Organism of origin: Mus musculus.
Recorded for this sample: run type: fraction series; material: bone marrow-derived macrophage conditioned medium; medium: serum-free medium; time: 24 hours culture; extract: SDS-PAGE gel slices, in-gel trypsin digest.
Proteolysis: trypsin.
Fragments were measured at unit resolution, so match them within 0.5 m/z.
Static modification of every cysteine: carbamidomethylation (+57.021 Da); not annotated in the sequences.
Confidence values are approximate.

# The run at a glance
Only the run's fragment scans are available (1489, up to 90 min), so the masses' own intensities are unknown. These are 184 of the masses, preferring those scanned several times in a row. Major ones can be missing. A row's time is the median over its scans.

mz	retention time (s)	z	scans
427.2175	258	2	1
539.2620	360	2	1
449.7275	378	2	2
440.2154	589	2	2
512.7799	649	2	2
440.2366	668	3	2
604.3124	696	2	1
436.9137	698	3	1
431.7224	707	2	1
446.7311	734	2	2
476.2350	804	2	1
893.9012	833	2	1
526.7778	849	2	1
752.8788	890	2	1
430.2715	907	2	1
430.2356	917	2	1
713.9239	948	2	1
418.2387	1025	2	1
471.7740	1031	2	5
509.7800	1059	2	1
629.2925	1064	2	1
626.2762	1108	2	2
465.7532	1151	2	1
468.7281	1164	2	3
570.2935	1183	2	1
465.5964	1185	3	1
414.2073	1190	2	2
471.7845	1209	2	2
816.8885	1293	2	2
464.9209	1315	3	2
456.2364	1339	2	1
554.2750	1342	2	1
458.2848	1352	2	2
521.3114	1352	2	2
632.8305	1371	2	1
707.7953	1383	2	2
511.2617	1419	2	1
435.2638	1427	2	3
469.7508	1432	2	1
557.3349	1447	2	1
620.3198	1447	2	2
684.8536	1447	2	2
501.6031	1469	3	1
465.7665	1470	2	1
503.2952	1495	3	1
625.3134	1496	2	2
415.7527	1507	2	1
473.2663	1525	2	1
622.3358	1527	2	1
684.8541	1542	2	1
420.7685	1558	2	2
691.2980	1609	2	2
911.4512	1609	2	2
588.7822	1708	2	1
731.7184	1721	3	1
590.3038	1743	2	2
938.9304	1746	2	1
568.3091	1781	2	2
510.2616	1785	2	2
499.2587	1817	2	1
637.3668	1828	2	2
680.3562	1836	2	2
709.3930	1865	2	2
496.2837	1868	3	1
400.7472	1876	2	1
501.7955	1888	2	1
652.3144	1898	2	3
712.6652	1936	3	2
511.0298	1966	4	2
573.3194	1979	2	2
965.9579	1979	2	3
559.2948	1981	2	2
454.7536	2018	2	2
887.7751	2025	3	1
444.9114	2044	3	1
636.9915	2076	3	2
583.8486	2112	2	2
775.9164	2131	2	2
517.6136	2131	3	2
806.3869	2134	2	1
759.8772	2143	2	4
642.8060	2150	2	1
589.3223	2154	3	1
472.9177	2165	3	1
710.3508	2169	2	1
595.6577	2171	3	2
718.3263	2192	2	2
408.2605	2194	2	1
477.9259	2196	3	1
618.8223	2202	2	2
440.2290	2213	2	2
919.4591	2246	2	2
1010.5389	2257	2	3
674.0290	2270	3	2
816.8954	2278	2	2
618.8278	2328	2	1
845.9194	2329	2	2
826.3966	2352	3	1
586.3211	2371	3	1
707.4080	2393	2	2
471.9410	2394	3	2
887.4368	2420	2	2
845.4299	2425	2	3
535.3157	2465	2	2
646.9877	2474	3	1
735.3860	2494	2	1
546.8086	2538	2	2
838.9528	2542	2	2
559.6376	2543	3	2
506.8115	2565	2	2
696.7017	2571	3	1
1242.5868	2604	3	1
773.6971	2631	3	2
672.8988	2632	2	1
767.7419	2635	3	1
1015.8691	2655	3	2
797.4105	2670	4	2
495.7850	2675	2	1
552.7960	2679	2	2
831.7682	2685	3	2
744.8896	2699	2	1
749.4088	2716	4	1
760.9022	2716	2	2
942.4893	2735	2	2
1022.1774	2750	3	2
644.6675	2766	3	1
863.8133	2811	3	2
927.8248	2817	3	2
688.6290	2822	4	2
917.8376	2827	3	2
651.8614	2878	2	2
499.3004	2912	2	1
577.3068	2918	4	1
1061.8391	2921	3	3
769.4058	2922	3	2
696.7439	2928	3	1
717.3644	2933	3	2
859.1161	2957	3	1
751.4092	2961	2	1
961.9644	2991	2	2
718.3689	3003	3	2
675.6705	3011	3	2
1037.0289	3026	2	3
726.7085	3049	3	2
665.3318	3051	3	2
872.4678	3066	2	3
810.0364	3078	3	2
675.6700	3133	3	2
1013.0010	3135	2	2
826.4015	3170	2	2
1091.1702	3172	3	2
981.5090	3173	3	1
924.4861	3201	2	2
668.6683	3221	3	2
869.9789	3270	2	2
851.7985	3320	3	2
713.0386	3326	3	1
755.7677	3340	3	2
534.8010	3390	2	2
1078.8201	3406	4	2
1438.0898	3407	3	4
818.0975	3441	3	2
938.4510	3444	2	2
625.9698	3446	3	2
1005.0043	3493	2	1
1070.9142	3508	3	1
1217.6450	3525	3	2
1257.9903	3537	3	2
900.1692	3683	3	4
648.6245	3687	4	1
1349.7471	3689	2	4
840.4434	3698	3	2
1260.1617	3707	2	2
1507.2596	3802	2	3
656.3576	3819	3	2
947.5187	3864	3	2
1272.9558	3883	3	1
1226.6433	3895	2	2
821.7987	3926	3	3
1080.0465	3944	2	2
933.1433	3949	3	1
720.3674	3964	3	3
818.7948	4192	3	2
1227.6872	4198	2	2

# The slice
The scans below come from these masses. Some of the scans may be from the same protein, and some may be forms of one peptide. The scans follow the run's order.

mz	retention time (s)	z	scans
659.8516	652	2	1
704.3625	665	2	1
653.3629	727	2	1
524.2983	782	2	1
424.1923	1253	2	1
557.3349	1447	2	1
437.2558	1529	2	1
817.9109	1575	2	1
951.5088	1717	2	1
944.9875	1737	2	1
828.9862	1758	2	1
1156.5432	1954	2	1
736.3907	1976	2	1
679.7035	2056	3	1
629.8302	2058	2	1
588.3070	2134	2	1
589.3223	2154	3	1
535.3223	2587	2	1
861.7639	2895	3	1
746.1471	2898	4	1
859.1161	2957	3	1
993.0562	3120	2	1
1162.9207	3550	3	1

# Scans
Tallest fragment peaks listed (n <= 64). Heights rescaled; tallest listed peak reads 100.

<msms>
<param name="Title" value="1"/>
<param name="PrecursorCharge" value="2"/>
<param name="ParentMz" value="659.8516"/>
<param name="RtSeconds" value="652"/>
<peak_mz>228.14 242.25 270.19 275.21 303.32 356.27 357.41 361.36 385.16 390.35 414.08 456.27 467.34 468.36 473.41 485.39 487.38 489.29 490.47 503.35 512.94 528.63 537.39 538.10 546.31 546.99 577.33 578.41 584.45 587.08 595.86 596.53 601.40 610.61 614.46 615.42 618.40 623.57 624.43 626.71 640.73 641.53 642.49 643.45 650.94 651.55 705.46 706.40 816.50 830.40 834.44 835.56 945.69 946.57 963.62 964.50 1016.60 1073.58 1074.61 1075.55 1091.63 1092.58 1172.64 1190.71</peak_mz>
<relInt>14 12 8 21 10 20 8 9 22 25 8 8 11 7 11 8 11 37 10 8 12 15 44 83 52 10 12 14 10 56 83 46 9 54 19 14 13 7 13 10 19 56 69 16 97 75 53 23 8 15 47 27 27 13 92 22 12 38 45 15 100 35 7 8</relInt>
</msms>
Suggested sequence: VKQEESESVRK
P(correct): 99%
Protein: Platelet-activating factor acetylhydrolase (Pla2g7, Q60963)
Identified fragments: y2 303.32, y4 489.29, y5 618.40, y6 705.46, y7 834.44, y8 963.62, y9 1091.63, y9^2 546.31, y10^2 610.61, b2 228.14, b3 356.27, b4 485.39, b5 614.46, b7 830.40, b9 1016.60, b10 1172.64, b10^2 587.08, y7-H2O 816.50, b4-H2O 467.34, y5-NH3 or y10-H2O^2 601.40, p-H2O^2 650.94, y4 iso1 490.47, y6 iso1 706.40, y7 iso1 835.56, y8 iso1 964.50, y9 iso1 1092.58

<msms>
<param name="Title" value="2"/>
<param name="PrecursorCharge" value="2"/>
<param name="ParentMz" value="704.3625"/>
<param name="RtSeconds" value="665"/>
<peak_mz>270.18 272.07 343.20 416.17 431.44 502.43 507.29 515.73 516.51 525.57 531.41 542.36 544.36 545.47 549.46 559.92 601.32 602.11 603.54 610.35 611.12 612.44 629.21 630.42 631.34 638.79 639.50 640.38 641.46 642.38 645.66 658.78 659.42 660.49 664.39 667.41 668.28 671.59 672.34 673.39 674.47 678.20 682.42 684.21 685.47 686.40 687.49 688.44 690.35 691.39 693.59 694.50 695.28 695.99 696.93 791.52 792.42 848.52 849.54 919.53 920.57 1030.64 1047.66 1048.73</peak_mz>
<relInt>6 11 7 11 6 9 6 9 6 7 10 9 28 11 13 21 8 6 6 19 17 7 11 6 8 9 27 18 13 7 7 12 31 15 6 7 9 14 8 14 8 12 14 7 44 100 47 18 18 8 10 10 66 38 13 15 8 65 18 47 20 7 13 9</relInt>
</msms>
Suggested sequence: TSTAQAGTSTAQKR
P(correct): 99%
Protein: Interferon-activable protein 204 (Ifi204, P0DOV2) (or a close relative)
Identified fragments: y3 431.44, y4 502.43, y5 603.54, y6 690.35, y7 791.52, y8 848.52, y9 919.53, y10 1047.66, y11^2 559.92, y12^2 610.35, y6-H2O 672.34, y6-NH3 673.39, y10-NH3 1030.64, b3-H2O 272.07, b4-H2O 343.20, b6-H2O 542.36, p-H2O^2 695.28, y6 iso1 691.39, y7 iso1 792.42, y8 iso1 849.54, y9 iso1 920.57, y10 iso1 1048.73

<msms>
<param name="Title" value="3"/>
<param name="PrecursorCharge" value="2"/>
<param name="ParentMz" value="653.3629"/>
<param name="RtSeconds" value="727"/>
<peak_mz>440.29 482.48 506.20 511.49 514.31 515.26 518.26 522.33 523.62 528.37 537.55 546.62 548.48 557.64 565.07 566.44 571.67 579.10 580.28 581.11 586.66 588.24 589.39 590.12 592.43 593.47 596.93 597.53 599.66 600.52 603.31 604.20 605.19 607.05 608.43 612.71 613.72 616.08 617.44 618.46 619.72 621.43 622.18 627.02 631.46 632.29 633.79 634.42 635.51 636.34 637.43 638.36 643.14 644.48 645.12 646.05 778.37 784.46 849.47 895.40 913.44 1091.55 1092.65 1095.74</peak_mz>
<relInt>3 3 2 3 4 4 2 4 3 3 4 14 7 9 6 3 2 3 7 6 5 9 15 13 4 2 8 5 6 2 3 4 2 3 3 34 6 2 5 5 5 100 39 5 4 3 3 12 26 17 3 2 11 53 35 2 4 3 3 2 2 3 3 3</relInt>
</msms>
Suggested sequence: ITGANAKKEM(+15.99)VK
P(correct): 99%
Protein: EH domain-containing protein 1 (Ehd1, Q9WVK4)
Identified fragments: y4 522.33, y6 778.37, y7 849.47, y10 1091.55, y10^2 546.62, b6 528.37, b8 784.46, b9 913.44, b5-NH3 440.29, b9-H2O 895.40, p-H2O^2 644.48

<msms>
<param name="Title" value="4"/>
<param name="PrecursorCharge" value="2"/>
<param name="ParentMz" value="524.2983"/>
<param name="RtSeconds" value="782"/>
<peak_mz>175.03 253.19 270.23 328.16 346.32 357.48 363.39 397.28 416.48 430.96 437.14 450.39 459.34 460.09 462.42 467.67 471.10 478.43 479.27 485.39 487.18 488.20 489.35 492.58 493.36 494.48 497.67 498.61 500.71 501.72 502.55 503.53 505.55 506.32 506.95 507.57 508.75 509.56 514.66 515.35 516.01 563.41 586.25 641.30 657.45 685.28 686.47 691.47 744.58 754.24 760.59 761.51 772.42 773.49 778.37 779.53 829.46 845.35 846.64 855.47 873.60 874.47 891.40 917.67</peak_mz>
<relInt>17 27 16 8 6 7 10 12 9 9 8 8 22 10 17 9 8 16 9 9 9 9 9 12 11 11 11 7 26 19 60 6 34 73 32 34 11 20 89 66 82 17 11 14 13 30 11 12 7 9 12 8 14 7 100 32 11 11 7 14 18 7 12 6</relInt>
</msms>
Suggested sequence: LRSQTVSTR
P(correct): 99%
Protein: Recombining binding protein suppressor of hairless (Rbpj, P31266) (or a close relative)
Identified fragments: y1 175.03, y3 363.39, y4 462.42, y5 563.41, y6 691.47, y7 778.37, b2 270.23, b3 357.48, b4 485.39, b5 586.25, b6 685.28, b7 772.42, b8 873.60, y8-NH3 917.67, b2-NH3 253.19, b8-H2O 855.47, a7 744.58, p-H2O^2 515.35, b6 iso1 686.47, b7 iso1 773.49, y7 iso1 779.53, b8 iso1 874.47

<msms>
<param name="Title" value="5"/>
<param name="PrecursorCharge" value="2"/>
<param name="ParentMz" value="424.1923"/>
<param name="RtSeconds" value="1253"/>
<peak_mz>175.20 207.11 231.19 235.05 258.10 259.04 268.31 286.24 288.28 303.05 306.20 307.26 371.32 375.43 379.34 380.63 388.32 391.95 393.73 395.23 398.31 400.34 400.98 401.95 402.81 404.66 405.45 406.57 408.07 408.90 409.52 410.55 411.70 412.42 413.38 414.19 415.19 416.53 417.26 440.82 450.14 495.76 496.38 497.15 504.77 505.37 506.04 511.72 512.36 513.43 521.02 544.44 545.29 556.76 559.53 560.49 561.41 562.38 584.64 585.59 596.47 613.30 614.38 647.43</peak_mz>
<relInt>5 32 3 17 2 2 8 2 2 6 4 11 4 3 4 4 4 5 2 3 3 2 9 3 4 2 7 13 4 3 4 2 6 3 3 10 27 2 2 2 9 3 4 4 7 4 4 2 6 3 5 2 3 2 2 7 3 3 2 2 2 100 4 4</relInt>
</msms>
Suggested sequence: unassigned

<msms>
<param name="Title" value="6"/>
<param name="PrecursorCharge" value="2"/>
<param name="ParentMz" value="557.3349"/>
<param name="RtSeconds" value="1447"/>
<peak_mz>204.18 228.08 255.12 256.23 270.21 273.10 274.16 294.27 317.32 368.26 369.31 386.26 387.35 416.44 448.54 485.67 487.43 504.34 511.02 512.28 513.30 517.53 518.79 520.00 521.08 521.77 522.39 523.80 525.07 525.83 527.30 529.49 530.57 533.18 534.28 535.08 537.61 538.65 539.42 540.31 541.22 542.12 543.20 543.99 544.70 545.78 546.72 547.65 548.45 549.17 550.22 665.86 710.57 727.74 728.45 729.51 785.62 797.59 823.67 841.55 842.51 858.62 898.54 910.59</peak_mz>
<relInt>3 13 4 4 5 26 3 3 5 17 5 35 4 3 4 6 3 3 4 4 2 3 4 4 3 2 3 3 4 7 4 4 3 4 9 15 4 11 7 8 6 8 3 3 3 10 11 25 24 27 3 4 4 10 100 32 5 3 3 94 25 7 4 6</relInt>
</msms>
Suggested sequence: NISAIIQGIGK
P(correct): 75%
Protein: Zinc finger homeobox protein 3 (Zfhx3, Q61329), if the peptide is right
Identified fragments: y2 204.18, y3 317.32, y7 728.45, b2 228.08, b4 386.26, b8 797.59, b9 910.59, b4-H2O 368.26, p-NH3^2 549.17, b4 iso1 387.35, y7 iso1 729.51

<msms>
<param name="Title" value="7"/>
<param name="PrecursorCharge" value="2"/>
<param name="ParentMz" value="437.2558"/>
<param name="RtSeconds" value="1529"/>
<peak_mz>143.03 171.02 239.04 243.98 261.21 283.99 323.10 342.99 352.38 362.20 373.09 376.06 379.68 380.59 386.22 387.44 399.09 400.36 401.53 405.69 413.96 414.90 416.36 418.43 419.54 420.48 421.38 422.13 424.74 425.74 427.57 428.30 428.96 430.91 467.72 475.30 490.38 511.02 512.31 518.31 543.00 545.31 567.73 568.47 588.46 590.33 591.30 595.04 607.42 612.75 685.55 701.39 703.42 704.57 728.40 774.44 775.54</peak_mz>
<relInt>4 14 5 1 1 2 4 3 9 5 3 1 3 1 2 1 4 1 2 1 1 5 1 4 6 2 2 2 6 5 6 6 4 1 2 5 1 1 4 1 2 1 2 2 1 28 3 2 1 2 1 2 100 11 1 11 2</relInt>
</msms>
Suggested sequence: VAIDLTNK
P(correct): 99%
Protein: Platelet-activating factor acetylhydrolase (Pla2g7, Q60963)
Identified fragments: y3 362.20, y4 475.30, y5 590.33, y6 703.42, y6^2 352.38, y7 774.44, b2 171.02, b4 399.09, b5 512.31, a2 143.03, p-H2O^2 428.30, y5 iso1 591.30, y6 iso1 704.57, y7 iso1 775.54

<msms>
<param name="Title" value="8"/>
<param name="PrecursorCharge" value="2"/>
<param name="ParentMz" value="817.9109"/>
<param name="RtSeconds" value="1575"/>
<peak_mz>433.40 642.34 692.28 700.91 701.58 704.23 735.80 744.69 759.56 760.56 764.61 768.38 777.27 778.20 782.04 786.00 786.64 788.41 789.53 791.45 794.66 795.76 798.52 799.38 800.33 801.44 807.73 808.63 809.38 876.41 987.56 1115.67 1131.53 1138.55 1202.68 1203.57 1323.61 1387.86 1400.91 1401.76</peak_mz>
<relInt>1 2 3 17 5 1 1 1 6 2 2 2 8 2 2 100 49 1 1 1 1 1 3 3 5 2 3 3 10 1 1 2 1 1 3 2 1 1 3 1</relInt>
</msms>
Suggested sequence: SM(+15.99)PTSGALDRVANATK
P(correct): 99%
Protein: Phosphoglucomutase-1 (Pgm1, Q9D0F9)
Identified fragments: y7 759.56, y11 1115.67, y14 1400.91, y14^2 700.91, y7 iso1 760.56, y14 iso1 1401.76

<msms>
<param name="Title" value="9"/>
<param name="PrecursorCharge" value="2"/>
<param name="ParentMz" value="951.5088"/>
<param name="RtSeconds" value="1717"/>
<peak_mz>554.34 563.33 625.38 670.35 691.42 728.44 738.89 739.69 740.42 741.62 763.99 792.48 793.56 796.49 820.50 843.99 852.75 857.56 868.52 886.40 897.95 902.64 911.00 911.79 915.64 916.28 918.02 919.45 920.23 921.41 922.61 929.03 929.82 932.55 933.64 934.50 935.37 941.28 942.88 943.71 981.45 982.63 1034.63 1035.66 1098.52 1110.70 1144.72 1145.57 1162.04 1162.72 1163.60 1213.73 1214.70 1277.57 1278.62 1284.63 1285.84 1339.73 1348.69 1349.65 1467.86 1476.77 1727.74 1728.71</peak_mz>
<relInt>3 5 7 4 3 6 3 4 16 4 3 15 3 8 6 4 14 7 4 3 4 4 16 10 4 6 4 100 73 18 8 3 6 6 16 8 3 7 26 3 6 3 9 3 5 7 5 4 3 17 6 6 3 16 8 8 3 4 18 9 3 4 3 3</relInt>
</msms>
Suggested sequence: VVLNKADQIETQQLM(+15.99)R
P(correct): 99%
Protein: EH domain-containing protein 1 (Ehd1, Q9WVK4) (or a close relative)
Identified fragments: y4 563.33, y5 691.42, y6 792.48, y8 1034.63, y9 1162.72, y10 1277.57, y11 1348.69, y12 1476.77, y12^2 738.89, y14^2 852.75, b5 554.34, b6 625.38, b7 740.42, b8 868.52, b9 981.45, b10 1110.70, b12 1339.73, b13 1467.86, b15 1727.74, y9-H2O 1144.72, p-H2O^2 942.88, y6 iso1 793.56, b9 iso1 982.63, y8 iso1 1035.66, y9 iso1 1163.60, y10 iso1 1278.62, y11 iso1 1349.65, b15 iso1 1728.71

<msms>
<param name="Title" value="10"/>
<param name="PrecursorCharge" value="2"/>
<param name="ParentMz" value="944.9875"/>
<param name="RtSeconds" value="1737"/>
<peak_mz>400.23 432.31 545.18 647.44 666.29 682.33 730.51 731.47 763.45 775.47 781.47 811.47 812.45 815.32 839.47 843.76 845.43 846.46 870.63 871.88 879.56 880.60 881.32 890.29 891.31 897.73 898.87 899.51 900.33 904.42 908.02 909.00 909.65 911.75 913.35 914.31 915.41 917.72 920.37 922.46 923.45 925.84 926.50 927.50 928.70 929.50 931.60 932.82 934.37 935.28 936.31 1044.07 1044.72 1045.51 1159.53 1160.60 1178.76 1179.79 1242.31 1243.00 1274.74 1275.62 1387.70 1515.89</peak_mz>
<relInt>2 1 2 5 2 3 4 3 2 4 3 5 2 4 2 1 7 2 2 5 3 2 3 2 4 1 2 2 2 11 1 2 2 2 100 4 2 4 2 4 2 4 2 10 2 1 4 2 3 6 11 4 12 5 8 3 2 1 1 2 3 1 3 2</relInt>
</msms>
Suggested sequence: M(+15.99)ILKIDDIRKPGESEE
P(correct): 99%
Protein: T-complex protein 1 subunit epsilon (Cct5, P80316)
Identified fragments: y6 647.44, y7 775.47, y8 931.60, y9 1044.72, y10 1159.53, y11 1274.74, y12 1387.70, b6 730.51, b7 845.43, b10 1243.00, p-H2O^2 936.31, b7 iso1 846.46, y10 iso1 1160.60, y11 iso1 1275.62

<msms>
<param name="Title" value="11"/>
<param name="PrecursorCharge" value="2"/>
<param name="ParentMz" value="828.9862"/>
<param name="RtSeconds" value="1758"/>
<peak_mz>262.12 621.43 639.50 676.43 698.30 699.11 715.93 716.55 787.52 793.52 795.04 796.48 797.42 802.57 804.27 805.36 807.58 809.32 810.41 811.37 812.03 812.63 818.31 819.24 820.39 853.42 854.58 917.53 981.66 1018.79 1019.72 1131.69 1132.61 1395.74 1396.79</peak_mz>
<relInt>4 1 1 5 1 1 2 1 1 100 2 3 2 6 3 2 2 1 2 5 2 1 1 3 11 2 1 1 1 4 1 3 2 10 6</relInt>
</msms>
Suggested sequence: IIGNKLTLKGEIDSR
P(correct): 99%
Protein: Platelet-activating factor acetylhydrolase (Pla2g7, Q60963)
Identified fragments: y2 262.12, y6 676.43, y7 804.27, y10 1131.69, b9 981.66, b13 1395.74, y7 iso1 805.36, y10 iso1 1132.61, b13 iso1 1396.79

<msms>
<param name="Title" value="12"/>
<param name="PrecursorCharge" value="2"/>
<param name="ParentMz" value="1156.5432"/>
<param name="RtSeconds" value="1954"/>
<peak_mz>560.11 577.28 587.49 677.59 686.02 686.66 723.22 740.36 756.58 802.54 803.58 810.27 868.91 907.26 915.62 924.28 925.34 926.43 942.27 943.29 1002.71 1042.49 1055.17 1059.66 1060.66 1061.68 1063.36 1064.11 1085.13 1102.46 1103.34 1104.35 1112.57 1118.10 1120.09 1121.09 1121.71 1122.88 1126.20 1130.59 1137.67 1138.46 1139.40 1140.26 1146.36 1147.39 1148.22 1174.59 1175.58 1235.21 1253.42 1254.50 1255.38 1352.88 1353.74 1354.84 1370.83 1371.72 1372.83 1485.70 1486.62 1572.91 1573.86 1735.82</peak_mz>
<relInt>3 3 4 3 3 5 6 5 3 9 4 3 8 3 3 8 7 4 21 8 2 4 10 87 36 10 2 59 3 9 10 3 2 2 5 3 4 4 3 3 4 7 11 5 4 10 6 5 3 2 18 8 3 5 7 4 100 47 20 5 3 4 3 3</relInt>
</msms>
Suggested sequence: ADNFEYSDPVDGSISKNQGLR
P(correct): 99%
Protein: Phosphoglucomutase-1 (Pgm1, Q9D0F9)
Identified fragments: y5 587.49, y7 802.54, y8 915.62, y9 1002.71, y10 1059.66, y11 1174.59, y13 1370.83, y13^2 686.02, y14 1485.70, y15 1572.91, y16 1735.82, b5 577.28, b6 740.36, b8 942.27, b10 1138.46, b11 1253.42, y13-H2O 1352.88, y13-NH3 1353.74, b5-NH3 560.11, b6-NH3 723.22, b7-NH3 810.27, b8-H2O 924.28, p-H2O^2 1147.39, y7 iso1 803.58, b8 iso1 943.29, y10 iso1 1060.66, y11 iso1 1175.58, b11 iso1 1254.50, y13-NH3 iso1 1354.84, y13 iso1 1371.72, y14 iso1 1486.62, y15 iso1 1573.86

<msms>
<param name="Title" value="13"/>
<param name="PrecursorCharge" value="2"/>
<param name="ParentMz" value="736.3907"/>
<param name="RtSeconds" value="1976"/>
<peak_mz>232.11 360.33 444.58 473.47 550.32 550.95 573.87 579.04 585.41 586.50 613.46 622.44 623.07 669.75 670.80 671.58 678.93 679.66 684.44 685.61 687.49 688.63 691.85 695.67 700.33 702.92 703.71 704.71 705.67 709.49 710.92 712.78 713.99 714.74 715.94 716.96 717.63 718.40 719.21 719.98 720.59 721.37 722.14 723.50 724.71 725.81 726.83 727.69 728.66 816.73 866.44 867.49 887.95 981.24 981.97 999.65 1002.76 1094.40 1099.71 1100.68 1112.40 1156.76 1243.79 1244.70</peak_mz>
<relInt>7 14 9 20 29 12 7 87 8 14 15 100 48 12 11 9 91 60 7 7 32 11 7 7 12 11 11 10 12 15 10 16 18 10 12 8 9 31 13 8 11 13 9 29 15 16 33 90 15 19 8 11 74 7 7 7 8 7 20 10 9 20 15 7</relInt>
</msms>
Suggested sequence: DLSGPDAETLLKGR
P(correct): 99%
Protein: Tyrosine-protein phosphatase non-receptor type 6 (Ptpn6, P29351)
Identified fragments: y3 360.33, y4 473.47, y5 586.50, y6 687.49, y7 816.73, y8^2 444.58, y9 1002.76, y10 1099.71, y11 1156.76, y11^2 579.04, y12 1243.79, y12^2 622.44, y13^2 678.93, b6 585.41, b10 999.65, p-H2O^2 727.69, y6 iso1 688.63, y10 iso1 1100.68, y12 iso1 1244.70

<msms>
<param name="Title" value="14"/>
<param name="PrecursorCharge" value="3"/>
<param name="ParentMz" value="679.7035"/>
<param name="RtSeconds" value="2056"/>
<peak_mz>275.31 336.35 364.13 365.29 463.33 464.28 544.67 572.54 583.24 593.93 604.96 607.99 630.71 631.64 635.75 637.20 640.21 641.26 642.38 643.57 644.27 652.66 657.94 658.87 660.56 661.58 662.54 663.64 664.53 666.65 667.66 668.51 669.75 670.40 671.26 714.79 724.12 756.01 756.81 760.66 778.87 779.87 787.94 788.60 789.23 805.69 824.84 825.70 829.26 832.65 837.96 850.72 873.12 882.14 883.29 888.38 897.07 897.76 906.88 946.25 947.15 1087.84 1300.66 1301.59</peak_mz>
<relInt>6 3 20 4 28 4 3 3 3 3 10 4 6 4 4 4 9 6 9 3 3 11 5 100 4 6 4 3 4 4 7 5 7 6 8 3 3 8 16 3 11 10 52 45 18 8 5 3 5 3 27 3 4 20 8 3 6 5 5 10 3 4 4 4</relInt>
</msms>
Suggested sequence: (+42.01)-ALHVPKAPGFAQM(+15.99)LKDGAK
P(correct): 99%
Protein: T-complex protein 1 subunit theta (Cct8, P42932)
Identified fragments: y3 275.31, y12^2 640.21, y15^2 787.94, y18^3 642.38, b3 364.13, b4 463.33, b16^2 882.14, b18^2 946.25, b6-H2O 670.40, b3 iso1 365.29, b4 iso1 464.28

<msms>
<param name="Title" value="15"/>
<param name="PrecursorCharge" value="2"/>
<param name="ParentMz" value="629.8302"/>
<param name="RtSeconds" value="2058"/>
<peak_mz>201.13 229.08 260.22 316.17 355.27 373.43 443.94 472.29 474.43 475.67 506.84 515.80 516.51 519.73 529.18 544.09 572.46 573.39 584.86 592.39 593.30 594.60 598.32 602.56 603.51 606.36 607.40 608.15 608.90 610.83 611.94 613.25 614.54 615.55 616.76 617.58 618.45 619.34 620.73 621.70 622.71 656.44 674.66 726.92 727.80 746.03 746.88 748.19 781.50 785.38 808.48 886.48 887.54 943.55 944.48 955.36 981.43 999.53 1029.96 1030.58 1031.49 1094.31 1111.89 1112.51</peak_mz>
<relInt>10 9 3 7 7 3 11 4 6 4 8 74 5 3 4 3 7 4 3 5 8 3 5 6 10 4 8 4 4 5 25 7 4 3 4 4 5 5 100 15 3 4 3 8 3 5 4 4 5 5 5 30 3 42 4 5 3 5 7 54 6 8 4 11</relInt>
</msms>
Relative to scan 13, this peptide measures about 213.12 Da lighter. The peaks in common include that scan's b10. Shifted by that mass: that scan's y4 to 260.22 (y2 here), y6 to 474.43 (y4 here), y7 to 603.51 (y5 here), y10 to 886.48 (y8 here), y11 to 943.55 (y9 here).
Suggested sequence: DLSGPDAETLLK
P(correct): 99%
Protein: Tyrosine-protein phosphatase non-receptor type 6 (Ptpn6, P29351)
Identified fragments: y2 260.22, y4 474.43, y5 603.51, y8 886.48, y8^2 443.94, y9 943.55, y10 1030.58, y10^2 515.80, b2 229.08, b3 316.17, b8 785.38, b10 999.53, b11 1112.51, y10-H2O^2 506.84, b10-H2O 981.43, a2 201.13, p-H2O^2 620.73, y8 iso1 887.54, y9 iso1 944.48, y10 iso1 1031.49

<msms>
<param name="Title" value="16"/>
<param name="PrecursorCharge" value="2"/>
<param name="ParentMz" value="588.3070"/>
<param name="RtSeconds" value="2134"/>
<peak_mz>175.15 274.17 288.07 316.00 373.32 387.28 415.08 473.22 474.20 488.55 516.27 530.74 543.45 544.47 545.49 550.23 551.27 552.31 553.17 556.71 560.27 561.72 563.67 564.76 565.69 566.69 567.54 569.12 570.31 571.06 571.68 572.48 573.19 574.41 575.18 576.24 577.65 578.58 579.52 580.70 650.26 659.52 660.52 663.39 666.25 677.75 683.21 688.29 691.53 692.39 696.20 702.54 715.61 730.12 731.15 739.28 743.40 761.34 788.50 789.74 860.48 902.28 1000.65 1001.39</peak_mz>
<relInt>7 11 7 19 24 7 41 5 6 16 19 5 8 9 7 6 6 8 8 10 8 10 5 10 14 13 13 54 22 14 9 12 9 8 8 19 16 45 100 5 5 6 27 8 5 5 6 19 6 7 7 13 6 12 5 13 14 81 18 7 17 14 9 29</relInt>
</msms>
Suggested sequence: LDSVTWLEGR
P(correct): 95%
Protein: Ly6g6f protein (Ly6g6f, B2RXM6)
Identified fragments: y1 175.15, y4 474.20, y5 660.52, y6 761.34, y7 860.48, b3 316.00, b4 415.08, b5 516.27, b9 1001.39, y6-H2O 743.40, a3 288.07, a4 387.28, p-H2O^2 579.52

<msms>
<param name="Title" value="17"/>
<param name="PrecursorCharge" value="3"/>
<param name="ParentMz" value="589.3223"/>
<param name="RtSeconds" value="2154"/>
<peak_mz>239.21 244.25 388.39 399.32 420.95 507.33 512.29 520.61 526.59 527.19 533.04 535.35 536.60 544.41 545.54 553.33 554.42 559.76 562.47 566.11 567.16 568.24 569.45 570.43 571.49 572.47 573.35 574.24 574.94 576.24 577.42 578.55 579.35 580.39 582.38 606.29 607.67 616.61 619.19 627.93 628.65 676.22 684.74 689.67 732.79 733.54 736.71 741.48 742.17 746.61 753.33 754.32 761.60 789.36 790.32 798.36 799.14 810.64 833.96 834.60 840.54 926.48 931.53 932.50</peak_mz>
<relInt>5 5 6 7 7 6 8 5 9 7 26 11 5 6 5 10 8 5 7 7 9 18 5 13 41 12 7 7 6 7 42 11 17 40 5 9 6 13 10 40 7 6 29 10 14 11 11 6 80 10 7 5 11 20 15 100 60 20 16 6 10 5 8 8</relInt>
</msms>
Compared with scan 7, the neutral mass is about 892.45 Da heavier. Recurring here: that scan's b4 and b5. Shifted by that mass, divided by the ion's charge: scan 7's y6^2 to 798.36 (y14^2 here).
Suggested sequence: VAIDLTNKASM(+15.99)AFLQK
P(correct): 99%
Protein: Platelet-activating factor acetylhydrolase (Pla2g7, Q60963)
Identified fragments: y3 388.39, y4 535.35, y5 606.29, y6 753.33, y7 840.54, y10^2 577.42, y11^2 627.93, y12^2 684.74, y13^2 742.17, y14^2 798.36, y15^2 833.96, b4 399.32, b5 512.29, b9 926.48, b10^2 507.33, b12^2 616.61, b14^2 746.61, b15^2 810.64

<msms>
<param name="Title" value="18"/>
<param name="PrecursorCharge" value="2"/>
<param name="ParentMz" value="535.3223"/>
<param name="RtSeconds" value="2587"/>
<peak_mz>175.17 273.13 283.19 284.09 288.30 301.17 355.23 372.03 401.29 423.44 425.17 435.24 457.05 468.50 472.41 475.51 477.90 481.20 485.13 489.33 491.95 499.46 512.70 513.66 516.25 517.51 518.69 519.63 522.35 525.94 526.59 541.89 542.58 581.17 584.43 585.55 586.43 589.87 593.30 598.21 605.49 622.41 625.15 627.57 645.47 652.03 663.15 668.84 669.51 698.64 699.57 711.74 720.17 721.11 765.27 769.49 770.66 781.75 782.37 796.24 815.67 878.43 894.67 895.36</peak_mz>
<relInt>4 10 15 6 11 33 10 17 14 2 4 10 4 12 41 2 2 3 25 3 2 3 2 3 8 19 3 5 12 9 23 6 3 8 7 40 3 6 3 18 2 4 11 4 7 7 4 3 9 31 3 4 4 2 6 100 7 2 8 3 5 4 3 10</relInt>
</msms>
Suggested sequence: ALGGEGLLALR
P(correct): 55%
Protein: tRNA (guanosine(18)-2'-O)-methyltransferase TARBP1 (Tarbp1, E9Q368), if the peptide is right
Identified fragments: y1 175.17, y2 288.30, y4 472.41, y5 585.55, b6 485.13, b7 598.21, b9 782.37, b10 895.36, p-H2O^2 526.59, y5 iso1 586.43

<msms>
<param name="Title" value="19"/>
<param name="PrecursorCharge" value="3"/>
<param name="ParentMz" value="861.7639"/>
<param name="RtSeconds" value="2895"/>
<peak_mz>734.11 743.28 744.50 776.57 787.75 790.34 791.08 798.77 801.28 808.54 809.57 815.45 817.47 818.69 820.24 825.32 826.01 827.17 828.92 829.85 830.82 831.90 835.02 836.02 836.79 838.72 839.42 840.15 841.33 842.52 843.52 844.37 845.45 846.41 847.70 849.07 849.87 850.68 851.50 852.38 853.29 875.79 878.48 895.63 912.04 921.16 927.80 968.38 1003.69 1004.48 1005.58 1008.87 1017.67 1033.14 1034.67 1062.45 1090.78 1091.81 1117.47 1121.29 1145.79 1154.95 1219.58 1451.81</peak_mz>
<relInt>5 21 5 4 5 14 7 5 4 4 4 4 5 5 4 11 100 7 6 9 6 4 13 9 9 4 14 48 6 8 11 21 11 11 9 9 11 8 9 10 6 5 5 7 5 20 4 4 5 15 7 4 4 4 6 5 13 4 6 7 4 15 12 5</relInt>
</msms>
Suggested sequence: DVKFPLM(+15.99)LDVYELCTPELQEK
P(correct): 90%
Protein: Ubiquitin carboxyl-terminal hydrolase 14 (Usp14, Q9JMA1)
Identified fragments: y6 743.28, y7 844.37, y8 1004.48, y9 1117.47, b13^2 790.34, b15^2 921.16, b18^2 1090.78, b19^2 1154.95, b20^2 1219.58, y7 iso1 845.45, y8 iso1 1005.58

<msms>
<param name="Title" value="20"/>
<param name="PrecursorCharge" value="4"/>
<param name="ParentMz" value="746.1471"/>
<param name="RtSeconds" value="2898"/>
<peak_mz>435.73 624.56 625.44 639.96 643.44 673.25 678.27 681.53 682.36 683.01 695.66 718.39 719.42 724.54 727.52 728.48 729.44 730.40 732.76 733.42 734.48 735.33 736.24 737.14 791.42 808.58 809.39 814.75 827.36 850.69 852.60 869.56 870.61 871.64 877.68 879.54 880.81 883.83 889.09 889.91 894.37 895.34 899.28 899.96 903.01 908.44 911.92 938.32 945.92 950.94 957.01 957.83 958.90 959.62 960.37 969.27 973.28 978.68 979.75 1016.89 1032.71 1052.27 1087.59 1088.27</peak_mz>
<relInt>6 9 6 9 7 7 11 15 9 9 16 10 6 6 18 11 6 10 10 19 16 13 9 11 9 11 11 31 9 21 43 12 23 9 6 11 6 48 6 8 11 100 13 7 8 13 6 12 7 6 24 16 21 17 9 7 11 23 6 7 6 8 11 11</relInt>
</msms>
Suggested sequence: IWKLADVDKDGLLDDEEFALANHLIK
P(correct): 99%
Protein: EH domain-containing protein 1 (Ehd1, Q9WVK4)
Identified fragments: y5 624.56, y6 695.66, y7 808.58, y8 879.54, y23^3 852.60, b6 727.52, b17^2 978.68, b18^2 1052.27, b19^2 1087.59, y14^2 or y22^3 814.75, y17^2 or y25^3 957.01, b6 iso1 728.48

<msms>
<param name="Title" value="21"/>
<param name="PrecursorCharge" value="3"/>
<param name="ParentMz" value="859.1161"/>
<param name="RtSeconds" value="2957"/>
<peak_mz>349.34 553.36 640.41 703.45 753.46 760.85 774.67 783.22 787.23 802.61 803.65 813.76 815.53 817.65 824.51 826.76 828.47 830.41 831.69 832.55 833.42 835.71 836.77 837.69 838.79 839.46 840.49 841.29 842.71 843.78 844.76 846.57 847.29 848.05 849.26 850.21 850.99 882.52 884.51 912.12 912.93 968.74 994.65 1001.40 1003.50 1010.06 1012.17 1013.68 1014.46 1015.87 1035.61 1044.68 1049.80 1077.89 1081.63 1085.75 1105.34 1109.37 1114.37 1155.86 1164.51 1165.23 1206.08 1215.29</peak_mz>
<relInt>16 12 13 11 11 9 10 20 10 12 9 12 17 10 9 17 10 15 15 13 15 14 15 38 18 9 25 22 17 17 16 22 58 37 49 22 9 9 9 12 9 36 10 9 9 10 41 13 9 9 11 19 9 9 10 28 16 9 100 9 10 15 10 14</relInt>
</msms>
Suggested sequence: FSELTSEKLGFAGVVQEISFGTTK
P(correct): 99%
Protein: T-complex protein 1 subunit epsilon (Cct5, P80316)
Identified fragments: y3 349.34, y5 553.36, y6 640.41, y7 753.46, y8 882.52, b9 1035.61, b16^2 847.29, b17^2 912.12, b18^2 968.74, b19^2 1012.17, b20^2 1085.75, b21^2 1114.37, b22^2 1164.51

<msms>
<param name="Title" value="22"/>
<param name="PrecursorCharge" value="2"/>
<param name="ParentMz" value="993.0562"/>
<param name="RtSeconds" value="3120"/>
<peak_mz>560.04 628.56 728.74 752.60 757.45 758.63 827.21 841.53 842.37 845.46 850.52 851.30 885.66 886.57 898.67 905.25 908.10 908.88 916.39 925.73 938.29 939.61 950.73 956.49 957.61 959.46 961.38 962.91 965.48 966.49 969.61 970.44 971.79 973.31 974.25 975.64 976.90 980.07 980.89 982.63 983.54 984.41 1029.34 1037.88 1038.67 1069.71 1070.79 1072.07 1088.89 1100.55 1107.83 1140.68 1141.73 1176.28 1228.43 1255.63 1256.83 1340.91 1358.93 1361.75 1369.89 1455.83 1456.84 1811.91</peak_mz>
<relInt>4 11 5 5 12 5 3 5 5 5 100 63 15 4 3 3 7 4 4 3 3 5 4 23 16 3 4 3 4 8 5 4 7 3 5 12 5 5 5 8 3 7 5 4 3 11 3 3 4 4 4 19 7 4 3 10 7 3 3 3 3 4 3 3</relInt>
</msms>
Suggested sequence: GIDPFSLDALAKEGIVALR
P(correct): 99%
Protein: T-complex protein 1 subunit zeta (Cct6a, P80317)
Identified fragments: y7 757.45, y8 885.66, y9 956.49, y10 1069.71, y11 1140.68, y12 1255.63, y14 1455.83, y16^2 850.52, y17^2 908.10, b8 845.46, b9 916.39, b10 1029.34, b11 1100.55, y9-NH3 939.61, y6 or y12^2 628.56, y7 iso1 758.63, y8 iso1 886.57, y9 iso1 957.61, y10 iso1 1070.79, y11 iso1 1141.73, y12 iso1 1256.83, y14 iso1 1456.84

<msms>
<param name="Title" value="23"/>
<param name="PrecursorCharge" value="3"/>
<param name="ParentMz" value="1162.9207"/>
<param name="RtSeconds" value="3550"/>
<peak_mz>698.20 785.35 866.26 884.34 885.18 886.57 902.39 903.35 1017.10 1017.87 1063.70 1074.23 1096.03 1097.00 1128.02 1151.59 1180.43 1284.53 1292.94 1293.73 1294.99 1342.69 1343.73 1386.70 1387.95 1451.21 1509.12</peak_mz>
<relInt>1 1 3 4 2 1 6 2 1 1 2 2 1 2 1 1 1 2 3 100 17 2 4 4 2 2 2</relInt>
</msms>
Suggested sequence: EAVGDDESVPENVLNFDDLTADALAALKVSQIK
P(correct): 60%
Protein: Serine--tRNA ligase, cytoplasmic (Sars1, P26638), if the peptide is right
Identified fragments: y26^2 1386.70, b9 902.39, b9-H2O 884.34, b9-H2O iso1 885.18, b9 iso1 903.35

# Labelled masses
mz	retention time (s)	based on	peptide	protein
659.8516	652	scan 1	VKQEESESVRK	Pla2g7
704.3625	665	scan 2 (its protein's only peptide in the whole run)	TSTAQAGTSTAQKR	Ifi204 (or a close relative) (rests on one peptide)
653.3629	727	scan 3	ITGANAKKEM(+15.99)VK	Ehd1
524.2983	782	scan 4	LRSQTVSTR	Rbpj (or a close relative)
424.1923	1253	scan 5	unlabelled	-
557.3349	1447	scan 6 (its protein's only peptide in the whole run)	NISAIIQGIGK (uncertain)	Zfhx3, if the peptide is right (rests on one peptide)
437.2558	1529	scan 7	VAIDLTNK	Pla2g7
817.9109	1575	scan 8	SM(+15.99)PTSGALDRVANATK	Pgm1
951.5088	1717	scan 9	VVLNKADQIETQQLM(+15.99)R	Ehd1 (or a close relative)
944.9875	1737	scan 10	M(+15.99)ILKIDDIRKPGESEE	Cct5
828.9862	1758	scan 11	IIGNKLTLKGEIDSR	Pla2g7
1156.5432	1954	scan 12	ADNFEYSDPVDGSISKNQGLR	Pgm1
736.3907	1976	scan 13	DLSGPDAETLLKGR	Ptpn6
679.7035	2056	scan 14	(+42.01)-ALHVPKAPGFAQM(+15.99)LKDGAK	Cct8
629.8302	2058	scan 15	DLSGPDAETLLK	Ptpn6
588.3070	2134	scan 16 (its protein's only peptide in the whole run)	LDSVTWLEGR	Ly6g6f (rests on one peptide)
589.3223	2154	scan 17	VAIDLTNKASM(+15.99)AFLQK	Pla2g7
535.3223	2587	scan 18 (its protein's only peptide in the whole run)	ALGGEGLLALR (uncertain)	Tarbp1, if the peptide is right (rests on one peptide)
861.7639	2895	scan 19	DVKFPLM(+15.99)LDVYELCTPELQEK	Usp14
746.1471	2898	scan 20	IWKLADVDKDGLLDDEEFALANHLIK	Ehd1
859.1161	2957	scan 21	FSELTSEKLGFAGVVQEISFGTTK	Cct5
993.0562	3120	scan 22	GIDPFSLDALAKEGIVALR	Cct6a
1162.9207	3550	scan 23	EAVGDDESVPENVLNFDDLTADALAALKVSQIK (uncertain)	Sars1, if the peptide is right

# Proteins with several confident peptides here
- Scans 1, 7, 11 and 17: 4 peptides of Platelet-activating factor acetylhydrolase (Pla2g7, Q60963). These scans cover residues 208-218 and 363-393 of its 440 residues.
- Scans 3, 9 and 20: 3 peptides of EH domain-containing protein 1 (Ehd1, Q9WVK4). These scans cover residues 216-231, 462-473 and 484-509 of its 534 residues. 1 of the peptides could also come from a close relative.
- Scans 8 and 12: 2 peptides of Phosphoglucomutase-1 (Pgm1, Q9D0F9). These scans cover residues 334-349 and 471-491 of its 562 residues.
- Scans 10 and 21: 2 peptides of T-complex protein 1 subunit epsilon (Cct5, P80316). These scans cover residues 345-368 and 526-541 of its 541 residues.
- Scans 13 and 15: 2 peptides of Tyrosine-protein phosphatase non-receptor type 6 (Ptpn6, P29351). These scans cover residues 8-21 of its 595 residues.